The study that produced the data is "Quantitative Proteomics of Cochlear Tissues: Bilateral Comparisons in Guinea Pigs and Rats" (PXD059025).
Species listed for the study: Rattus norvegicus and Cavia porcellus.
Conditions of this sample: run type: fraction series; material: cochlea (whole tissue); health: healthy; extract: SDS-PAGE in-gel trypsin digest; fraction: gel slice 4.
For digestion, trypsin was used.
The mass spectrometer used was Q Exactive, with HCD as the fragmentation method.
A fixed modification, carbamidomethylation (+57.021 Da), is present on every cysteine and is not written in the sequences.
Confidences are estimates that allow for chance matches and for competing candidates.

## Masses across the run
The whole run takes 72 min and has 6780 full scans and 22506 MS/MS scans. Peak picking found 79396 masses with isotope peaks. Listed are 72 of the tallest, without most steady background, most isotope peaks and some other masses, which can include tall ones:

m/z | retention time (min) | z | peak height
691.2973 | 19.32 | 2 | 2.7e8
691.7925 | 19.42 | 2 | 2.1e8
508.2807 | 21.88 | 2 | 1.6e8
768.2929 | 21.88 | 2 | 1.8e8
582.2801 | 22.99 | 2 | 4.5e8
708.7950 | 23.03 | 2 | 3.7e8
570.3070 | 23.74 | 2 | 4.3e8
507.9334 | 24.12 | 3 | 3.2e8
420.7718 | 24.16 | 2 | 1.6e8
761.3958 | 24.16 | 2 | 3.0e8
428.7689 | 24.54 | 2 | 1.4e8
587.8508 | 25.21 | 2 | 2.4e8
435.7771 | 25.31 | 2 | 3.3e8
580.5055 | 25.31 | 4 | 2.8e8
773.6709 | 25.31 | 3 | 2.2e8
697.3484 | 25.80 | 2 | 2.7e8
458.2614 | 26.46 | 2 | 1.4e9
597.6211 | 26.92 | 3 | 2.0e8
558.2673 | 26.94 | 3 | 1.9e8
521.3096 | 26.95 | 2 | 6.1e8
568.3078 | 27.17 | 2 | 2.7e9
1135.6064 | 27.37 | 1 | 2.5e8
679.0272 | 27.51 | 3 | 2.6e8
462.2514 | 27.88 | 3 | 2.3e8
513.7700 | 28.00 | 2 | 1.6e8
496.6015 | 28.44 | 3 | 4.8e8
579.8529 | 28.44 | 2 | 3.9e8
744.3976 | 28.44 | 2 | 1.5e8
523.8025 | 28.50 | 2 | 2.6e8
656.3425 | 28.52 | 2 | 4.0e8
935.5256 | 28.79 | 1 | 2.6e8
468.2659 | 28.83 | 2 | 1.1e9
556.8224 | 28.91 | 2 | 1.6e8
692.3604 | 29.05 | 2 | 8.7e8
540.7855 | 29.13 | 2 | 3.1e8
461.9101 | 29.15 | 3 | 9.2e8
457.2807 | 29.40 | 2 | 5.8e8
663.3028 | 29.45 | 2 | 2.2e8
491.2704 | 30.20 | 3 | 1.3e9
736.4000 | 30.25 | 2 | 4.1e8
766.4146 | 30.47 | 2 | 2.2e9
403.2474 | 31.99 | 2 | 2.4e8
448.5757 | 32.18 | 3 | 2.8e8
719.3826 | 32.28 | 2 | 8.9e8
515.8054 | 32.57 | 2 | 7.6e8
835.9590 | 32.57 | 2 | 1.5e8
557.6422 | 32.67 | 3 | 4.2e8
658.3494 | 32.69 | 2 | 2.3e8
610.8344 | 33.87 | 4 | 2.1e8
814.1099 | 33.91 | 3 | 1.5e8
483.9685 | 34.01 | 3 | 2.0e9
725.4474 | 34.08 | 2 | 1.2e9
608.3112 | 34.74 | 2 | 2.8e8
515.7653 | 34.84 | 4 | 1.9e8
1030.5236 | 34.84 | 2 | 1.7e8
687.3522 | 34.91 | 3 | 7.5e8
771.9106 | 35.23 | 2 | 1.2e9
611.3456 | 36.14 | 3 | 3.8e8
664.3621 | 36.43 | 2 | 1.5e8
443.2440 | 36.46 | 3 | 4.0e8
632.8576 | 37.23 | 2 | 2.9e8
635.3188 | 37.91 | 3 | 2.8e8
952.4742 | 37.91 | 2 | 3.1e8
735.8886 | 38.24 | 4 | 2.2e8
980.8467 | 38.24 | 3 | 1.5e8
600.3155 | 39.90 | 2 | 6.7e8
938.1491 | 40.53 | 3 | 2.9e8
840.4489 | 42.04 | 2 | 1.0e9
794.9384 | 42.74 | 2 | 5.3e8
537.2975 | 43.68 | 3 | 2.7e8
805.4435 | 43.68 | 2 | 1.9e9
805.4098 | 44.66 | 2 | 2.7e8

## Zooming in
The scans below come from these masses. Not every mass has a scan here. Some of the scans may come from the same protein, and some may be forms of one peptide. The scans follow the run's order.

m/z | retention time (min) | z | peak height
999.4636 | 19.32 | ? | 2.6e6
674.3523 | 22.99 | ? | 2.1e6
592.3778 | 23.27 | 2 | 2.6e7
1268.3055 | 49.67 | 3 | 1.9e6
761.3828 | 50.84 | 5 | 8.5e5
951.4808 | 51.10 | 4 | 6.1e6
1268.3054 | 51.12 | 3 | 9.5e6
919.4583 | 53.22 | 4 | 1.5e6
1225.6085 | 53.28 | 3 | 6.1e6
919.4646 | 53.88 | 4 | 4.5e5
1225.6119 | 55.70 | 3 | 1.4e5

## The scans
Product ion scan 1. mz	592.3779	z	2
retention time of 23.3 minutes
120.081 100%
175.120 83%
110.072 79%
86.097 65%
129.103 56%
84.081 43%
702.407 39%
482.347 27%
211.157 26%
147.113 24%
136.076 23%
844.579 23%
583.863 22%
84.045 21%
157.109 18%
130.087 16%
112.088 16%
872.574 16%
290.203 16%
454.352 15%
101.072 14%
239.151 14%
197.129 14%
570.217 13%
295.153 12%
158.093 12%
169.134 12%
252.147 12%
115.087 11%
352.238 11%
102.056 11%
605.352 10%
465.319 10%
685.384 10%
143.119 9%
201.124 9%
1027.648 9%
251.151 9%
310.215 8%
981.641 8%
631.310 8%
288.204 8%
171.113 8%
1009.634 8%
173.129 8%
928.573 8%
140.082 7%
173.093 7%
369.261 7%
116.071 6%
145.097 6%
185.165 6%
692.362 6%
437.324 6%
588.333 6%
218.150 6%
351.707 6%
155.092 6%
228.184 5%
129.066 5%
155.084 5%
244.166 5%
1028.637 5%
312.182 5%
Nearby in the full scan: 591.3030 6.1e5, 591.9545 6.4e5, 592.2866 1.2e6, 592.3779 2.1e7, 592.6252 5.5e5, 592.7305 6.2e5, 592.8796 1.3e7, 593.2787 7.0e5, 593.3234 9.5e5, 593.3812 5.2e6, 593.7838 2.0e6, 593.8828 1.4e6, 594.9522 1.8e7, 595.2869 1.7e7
Suggested sequence: RVLLPPPVHR (almost certain)
Peaks accounted for: y1 = 175.12, H immonium = 110.07, L/I immonium = 86.10, y6 = 702.41, b4 = 482.35, a8 = 844.58, parent-NH3²⁺ = 583.86, y1-H2O = 157.11, R-NH3 immonium = 112.09, b8 = 872.57, b5²⁺ = 290.20, a4 = 454.35, b2-NH3 = 239.15, int PV = 197.13, y2-NH3 = 295.15, y1-NH3 = 158.09, int PV-CO = 169.13, b3-NH3 = 352.24, y5 = 605.35, b4-NH3 = 465.32, y6-NH3 = 685.38, y9 = 1027.65, a9 = 981.64, b9 = 1009.63, y8 = 928.57, b3 = 369.26, y5-NH3 = 588.33, y6²⁺ = 351.71, a2 = 228.18, y2 = 312.18

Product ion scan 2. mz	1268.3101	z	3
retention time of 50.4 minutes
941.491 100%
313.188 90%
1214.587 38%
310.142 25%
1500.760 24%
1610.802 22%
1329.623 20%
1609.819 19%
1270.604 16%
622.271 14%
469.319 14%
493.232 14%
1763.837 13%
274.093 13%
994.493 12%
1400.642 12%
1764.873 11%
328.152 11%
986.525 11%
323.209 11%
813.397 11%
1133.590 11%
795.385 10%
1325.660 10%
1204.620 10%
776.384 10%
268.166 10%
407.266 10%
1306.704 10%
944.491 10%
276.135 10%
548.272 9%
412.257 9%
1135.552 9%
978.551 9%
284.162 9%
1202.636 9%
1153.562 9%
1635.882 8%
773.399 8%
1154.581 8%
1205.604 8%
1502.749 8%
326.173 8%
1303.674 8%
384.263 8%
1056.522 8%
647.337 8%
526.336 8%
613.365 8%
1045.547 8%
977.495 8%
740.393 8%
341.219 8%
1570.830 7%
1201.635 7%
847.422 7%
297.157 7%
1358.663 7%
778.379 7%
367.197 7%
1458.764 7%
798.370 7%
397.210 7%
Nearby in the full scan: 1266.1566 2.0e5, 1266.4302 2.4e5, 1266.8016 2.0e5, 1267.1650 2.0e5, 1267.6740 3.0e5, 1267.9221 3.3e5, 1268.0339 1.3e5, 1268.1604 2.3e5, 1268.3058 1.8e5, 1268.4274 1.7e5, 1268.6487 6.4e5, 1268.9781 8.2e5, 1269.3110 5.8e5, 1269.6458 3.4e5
Suggested sequence: AQLVPLPVSTYVEFAVVATDCAAADGTDPACSGPPKK (highly likely)
Peaks accounted for: y9 = 941.49, b3 = 313.19, y12 = 1214.59, y13 = 1329.62, y4 = 469.32, int TYVE = 493.23, y14 = 1400.64, int PPK = 323.21, int VPLP = 407.27, int PVSTY = 548.27, b4 = 412.26, int PVS = 284.16, y7 = 773.40, a4 = 384.26, y10 = 1056.52, y5 = 526.34, y6 = 613.37, int QLV = 341.22

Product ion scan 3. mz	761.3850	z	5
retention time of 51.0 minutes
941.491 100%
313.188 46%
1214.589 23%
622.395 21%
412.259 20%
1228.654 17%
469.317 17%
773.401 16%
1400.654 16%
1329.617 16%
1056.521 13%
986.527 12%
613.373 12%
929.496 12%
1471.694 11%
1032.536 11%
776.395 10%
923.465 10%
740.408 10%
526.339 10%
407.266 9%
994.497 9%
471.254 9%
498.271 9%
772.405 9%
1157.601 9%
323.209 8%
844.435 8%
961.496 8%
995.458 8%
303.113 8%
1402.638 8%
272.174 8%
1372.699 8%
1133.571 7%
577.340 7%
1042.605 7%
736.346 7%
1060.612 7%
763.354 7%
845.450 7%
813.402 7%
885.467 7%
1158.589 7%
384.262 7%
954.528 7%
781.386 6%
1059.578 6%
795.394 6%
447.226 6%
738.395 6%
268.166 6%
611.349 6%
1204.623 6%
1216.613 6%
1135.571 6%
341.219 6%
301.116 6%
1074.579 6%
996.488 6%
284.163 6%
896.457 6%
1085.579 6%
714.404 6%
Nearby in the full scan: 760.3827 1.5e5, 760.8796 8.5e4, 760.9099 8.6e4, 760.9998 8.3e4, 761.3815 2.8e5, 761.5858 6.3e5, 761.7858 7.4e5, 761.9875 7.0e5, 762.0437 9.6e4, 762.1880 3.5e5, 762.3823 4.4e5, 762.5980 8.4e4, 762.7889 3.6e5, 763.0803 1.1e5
Same neutral mass as scan 2, in a different charge state. Recurring here: that scan's y5, y6, y7, y9, y10, y12, y13 and y14.
Suggested sequence: AQLVPLPVSTYVEFAVVATDCAAADGTDPACSGPPKK (highly likely)
Peaks accounted for: y9 = 941.49, b3 = 313.19, y12 = 1214.59, b6 = 622.40, b4 = 412.26, y4 = 469.32, y7 = 773.40, y14 = 1400.65, y13 = 1329.62, y10 = 1056.52, y6 = 613.37, y15 = 1471.69, y5 = 526.34, int VPLP = 407.27, y9²⁺ = 471.25, int PPK = 323.21, y8 = 844.44, int CAA = 303.11, y15²⁺ = 736.35, y16-NH3²⁺ = 763.35, a4 = 384.26, int VEFA = 447.23, int QLV = 341.22, int PVS = 284.16

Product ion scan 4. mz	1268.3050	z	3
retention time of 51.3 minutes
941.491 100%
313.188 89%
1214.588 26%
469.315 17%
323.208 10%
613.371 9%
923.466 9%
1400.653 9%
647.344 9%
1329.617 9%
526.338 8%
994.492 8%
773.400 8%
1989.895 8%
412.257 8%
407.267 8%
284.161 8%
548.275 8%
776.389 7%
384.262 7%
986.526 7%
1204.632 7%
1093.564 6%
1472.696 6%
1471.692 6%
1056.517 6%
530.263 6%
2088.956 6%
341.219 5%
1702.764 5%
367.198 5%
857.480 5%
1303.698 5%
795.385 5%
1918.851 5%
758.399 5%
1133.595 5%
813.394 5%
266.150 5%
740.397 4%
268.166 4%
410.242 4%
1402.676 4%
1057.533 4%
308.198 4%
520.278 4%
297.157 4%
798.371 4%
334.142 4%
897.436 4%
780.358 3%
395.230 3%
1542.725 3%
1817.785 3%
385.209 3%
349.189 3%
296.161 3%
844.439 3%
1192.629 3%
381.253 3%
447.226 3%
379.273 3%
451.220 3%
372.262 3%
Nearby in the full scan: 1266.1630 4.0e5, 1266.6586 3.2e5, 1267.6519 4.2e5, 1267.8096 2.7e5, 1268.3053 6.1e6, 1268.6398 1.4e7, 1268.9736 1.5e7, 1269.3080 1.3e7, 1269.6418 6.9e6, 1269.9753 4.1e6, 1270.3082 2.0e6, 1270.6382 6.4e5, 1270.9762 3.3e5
The same neutral mass as scan 3, in a different charge state and at about the same time. Shared peaks include that scan's y7, y8, y9, y10, y12, y13, y14 and y15.
Suggested sequence: AQLVPLPVSTYVEFAVVATDCAAADGTDPACSGPPKK (almost certain)
Peaks accounted for: y9 = 941.49, b3 = 313.19, y12 = 1214.59, y4 = 469.32, int PPK = 323.21, y6 = 613.37, y14 = 1400.65, int PVSTYV = 647.34, y13 = 1329.62, y5 = 526.34, y7 = 773.40, b4 = 412.26, int VPLP = 407.27, int PVS = 284.16, int PVSTY = 548.28, a4 = 384.26, y15 M+1 = 1472.70, y15 = 1471.69, y10 = 1056.52, y21 = 2088.96, int QLV = 341.22, y17 = 1702.76, y19 = 1918.85, int PVS-H2O = 266.15, int PLP = 308.20, b4-NH3 = 395.23, y16 = 1542.73, y18 = 1817.79, int PVST = 385.21, b3-NH3 = 296.16, y8 = 844.44, int VEFA = 447.23, int VSTY = 451.22, y3 = 372.26

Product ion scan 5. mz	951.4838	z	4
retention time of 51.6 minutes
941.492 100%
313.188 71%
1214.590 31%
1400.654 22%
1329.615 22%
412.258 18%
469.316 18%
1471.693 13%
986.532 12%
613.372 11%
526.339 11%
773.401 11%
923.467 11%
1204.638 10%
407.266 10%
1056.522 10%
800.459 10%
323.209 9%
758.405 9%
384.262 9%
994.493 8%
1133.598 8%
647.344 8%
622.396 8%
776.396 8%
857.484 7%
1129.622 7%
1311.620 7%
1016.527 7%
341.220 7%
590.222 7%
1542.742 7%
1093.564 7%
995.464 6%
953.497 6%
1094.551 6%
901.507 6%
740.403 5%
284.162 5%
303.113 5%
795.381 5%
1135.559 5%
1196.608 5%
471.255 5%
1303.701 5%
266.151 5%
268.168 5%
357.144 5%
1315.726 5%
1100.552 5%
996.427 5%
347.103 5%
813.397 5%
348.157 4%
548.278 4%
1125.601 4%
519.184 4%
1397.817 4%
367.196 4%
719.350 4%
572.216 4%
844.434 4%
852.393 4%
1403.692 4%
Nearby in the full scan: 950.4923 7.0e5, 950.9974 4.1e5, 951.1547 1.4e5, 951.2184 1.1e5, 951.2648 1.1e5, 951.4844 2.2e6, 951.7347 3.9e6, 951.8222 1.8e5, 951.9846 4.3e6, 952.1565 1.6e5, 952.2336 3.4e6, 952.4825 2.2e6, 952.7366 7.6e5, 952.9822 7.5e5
The same neutral mass as scan 2, in a different charge state. The peaks in common include scan 2's y5, y6, y7, y9, y10, y12, y13 and y14.
Suggested sequence: AQLVPLPVSTYVEFAVVATDCAAADGTDPACSGPPKK (highly likely)
Peaks accounted for: y9 = 941.49, b3 = 313.19, y12 = 1214.59, y14 = 1400.65, y13 = 1329.62, b4 = 412.26, y4 = 469.32, y15 = 1471.69, y6 = 613.37, y5 = 526.34, y7 = 773.40, int VPLP = 407.27, y10 = 1056.52, int PPK = 323.21, a4 = 384.26, int PVSTYV = 647.34, b6 = 622.40, int QLV = 341.22, y16 = 1542.74, int PVS = 284.16, int CAA = 303.11, y9²⁺ = 471.26, int PVS-H2O = 266.15, int DCA = 347.10, int EFA = 348.16, int PVSTY = 548.28, y8 = 844.43

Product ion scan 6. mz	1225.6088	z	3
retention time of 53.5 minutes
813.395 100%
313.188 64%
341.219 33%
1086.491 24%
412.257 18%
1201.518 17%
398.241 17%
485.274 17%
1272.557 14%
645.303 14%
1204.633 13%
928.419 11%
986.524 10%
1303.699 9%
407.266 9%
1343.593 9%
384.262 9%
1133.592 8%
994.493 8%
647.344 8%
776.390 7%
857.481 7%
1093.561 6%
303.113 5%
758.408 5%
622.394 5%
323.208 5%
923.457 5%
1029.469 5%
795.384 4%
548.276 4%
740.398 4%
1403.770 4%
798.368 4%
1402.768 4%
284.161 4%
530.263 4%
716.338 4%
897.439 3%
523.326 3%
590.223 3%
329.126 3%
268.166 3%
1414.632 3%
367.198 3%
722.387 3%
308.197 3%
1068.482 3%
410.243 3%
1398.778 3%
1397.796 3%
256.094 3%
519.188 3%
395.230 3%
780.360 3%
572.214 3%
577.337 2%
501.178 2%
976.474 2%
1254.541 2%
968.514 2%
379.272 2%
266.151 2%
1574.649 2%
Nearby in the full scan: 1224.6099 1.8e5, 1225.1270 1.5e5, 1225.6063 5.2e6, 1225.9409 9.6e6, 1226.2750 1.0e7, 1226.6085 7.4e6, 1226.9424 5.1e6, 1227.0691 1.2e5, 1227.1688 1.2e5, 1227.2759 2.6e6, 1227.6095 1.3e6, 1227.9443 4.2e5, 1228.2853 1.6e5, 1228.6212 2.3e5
Relative to scan 3, the neutral mass is about 128.08 Da lighter. Shared peaks include that scan's b3, b4 and b6. Shifted by that mass: that scan's y7 to 645.30 (y6 here), y8 to 716.34 (y7 here), y9 to 813.40 (y8 here), y10 to 928.42 (y9 here), y12 to 1086.49 (y11 here).
Suggested sequence: AQLVPLPVSTYVEFAVVATDCAAADGTDPACSGPPK (highly likely)
Peaks accounted for: y8 = 813.40, b3 = 313.19, y3 = 341.22, y11 = 1086.49, b4 = 412.26, y12 = 1201.52, y4 = 398.24, y5 = 485.27, y13 = 1272.56, y6 = 645.30, y9 = 928.42, int VPLP = 407.27, y14 = 1343.59, a4 = 384.26, int PVSTYV = 647.34, int CAA = 303.11, b6 = 622.39, y3-H2O = 323.21, y10 = 1029.47, y8-H2O = 795.38, int PVSTY = 548.28, int PVS = 284.16, y7 = 716.34, y15 = 1414.63, int PLP = 308.20, y11-H2O = 1068.48, b4-NH3 = 395.23, y13-H2O = 1254.54, int PVS-H2O = 266.15, y16 = 1574.65

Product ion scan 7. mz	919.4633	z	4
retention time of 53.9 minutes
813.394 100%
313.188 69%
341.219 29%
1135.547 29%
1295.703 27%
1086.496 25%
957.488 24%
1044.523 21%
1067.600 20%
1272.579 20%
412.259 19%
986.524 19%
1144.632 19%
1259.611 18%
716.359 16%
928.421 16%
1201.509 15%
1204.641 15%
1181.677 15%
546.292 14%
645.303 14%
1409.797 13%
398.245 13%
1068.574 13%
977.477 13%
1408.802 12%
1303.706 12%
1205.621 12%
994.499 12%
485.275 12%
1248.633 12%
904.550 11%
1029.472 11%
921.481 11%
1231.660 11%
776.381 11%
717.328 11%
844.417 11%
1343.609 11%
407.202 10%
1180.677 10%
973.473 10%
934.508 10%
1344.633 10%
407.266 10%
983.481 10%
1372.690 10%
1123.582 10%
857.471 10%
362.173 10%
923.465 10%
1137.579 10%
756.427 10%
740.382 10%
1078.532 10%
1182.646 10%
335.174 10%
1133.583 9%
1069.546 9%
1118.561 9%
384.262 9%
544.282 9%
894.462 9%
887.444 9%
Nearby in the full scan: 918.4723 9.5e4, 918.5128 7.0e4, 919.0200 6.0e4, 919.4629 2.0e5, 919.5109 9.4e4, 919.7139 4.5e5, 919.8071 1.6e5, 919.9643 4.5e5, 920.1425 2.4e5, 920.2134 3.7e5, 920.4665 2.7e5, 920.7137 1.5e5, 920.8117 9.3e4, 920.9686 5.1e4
Same neutral mass as scan 6, at another charge and at about the same time. Shared peaks include scan 6's y5, y6, y8, y9, y10, y11, y12 and y14.
Suggested sequence: AQLVPLPVSTYVEFAVVATDCAAADGTDPACSGPPK (highly likely)
Peaks accounted for: y8 = 813.39, b3 = 313.19, y3 = 341.22, y11 = 1086.50, b4 = 412.26, y9 = 928.42, y12 = 1201.51, y6 = 645.30, y4 = 398.25, y5 = 485.28, y10 = 1029.47, y14 = 1343.61, y8²⁺ = 407.20, int VPLP = 407.27, a4 = 384.26

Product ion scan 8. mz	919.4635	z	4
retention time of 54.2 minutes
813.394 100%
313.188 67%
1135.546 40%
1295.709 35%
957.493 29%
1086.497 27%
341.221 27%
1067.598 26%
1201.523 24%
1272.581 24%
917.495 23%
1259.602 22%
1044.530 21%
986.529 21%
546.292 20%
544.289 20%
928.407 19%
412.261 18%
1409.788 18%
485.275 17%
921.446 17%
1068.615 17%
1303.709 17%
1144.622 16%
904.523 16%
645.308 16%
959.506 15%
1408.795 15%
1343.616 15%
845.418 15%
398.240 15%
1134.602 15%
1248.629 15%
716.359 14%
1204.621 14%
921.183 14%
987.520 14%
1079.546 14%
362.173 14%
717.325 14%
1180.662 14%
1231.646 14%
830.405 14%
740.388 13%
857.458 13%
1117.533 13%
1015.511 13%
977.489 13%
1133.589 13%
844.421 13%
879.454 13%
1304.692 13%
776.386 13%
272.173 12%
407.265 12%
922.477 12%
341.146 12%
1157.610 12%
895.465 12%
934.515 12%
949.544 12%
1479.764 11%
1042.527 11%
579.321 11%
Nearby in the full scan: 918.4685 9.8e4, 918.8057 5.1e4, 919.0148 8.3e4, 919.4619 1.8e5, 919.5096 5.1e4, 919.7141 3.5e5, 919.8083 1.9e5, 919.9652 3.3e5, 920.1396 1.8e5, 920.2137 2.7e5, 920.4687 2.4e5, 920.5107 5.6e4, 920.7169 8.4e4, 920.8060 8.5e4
Same precursor as scan 7 and at about the same time. The peaks in common include that scan's y3, y4, y5, y6, y8, y11, y12 and y14.
Suggested sequence: AQLVPLPVSTYVEFAVVATDCAAADGTDPACSGPPK (highly likely)
Peaks accounted for: y8 = 813.39, b3 = 313.19, y11 = 1086.50, y3 = 341.22, y12 = 1201.52, y13 = 1272.58, b4 = 412.26, y5 = 485.28, y6 = 645.31, y14 = 1343.62, y4 = 398.24, int VPLP = 407.27

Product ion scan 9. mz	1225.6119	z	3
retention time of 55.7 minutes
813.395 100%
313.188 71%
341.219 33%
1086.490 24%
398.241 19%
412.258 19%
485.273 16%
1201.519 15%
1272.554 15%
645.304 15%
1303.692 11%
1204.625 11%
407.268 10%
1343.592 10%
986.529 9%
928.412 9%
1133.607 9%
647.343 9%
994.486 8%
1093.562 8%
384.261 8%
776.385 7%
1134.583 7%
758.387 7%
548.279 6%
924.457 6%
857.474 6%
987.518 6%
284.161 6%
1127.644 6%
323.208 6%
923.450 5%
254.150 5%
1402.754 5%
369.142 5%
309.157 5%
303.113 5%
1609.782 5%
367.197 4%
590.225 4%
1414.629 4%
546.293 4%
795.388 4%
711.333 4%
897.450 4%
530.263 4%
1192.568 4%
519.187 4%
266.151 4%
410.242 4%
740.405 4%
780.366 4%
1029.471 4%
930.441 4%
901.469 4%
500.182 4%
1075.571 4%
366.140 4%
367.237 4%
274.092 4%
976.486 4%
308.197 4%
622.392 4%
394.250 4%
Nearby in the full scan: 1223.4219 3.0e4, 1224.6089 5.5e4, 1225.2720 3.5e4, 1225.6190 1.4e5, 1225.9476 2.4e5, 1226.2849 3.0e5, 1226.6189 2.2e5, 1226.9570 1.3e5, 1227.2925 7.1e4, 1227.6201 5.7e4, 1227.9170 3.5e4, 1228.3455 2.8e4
The same precursor as scan 6, but 2 min later. Shared peaks include that scan's y6, y8, y10, y11, y12, y13, y14 and y15.
Suggested sequence: AQLVPLPVSTYVEFAVVATDCAAADGTDPACSGPPK (highly likely)
Peaks accounted for: y8 = 813.40, b3 = 313.19, y3 = 341.22, y11 = 1086.49, y4 = 398.24, b4 = 412.26, y5 = 485.27, y12 = 1201.52, y13 = 1272.55, y6 = 645.30, int VPLP = 407.27, y14 = 1343.59, int PVSTYV = 647.34, a4 = 384.26, int PVS = 284.16, y3-H2O = 323.21, int CAA = 303.11, y15 = 1414.63, y8-H2O = 795.39, int PVS-H2O = 266.15, y10 = 1029.47, int PLP = 308.20, b6 = 622.39, b4-H2O = 394.25

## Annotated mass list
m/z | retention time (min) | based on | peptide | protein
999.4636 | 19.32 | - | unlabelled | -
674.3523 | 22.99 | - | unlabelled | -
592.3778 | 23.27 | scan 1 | RVLLPPPVHR | AHSG
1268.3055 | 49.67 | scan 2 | AQLVPLPVSTYVEFAVVATDCAAADGTDPACSGPPKK | AHSG
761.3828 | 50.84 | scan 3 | AQLVPLPVSTYVEFAVVATDCAAADGTDPACSGPPKK | AHSG
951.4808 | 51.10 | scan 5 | AQLVPLPVSTYVEFAVVATDCAAADGTDPACSGPPKK | AHSG
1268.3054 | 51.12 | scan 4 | AQLVPLPVSTYVEFAVVATDCAAADGTDPACSGPPKK | AHSG
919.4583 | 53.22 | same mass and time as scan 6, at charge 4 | AQLVPLPVSTYVEFAVVATDCAAADGTDPACSGPPK | AHSG
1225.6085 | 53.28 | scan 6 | AQLVPLPVSTYVEFAVVATDCAAADGTDPACSGPPK | AHSG
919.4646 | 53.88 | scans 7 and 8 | AQLVPLPVSTYVEFAVVATDCAAADGTDPACSGPPK | AHSG
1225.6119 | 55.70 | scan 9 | AQLVPLPVSTYVEFAVVATDCAAADGTDPACSGPPK | AHSG

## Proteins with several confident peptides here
- Scans 1, 2, 3, 4, 5, 6, 7, 8 and 9: 3 peptides of Alpha-2-HS-glycoprotein (AHSG, O70159). These scans cover residues 188-224 and 295-304 of its 358 residues.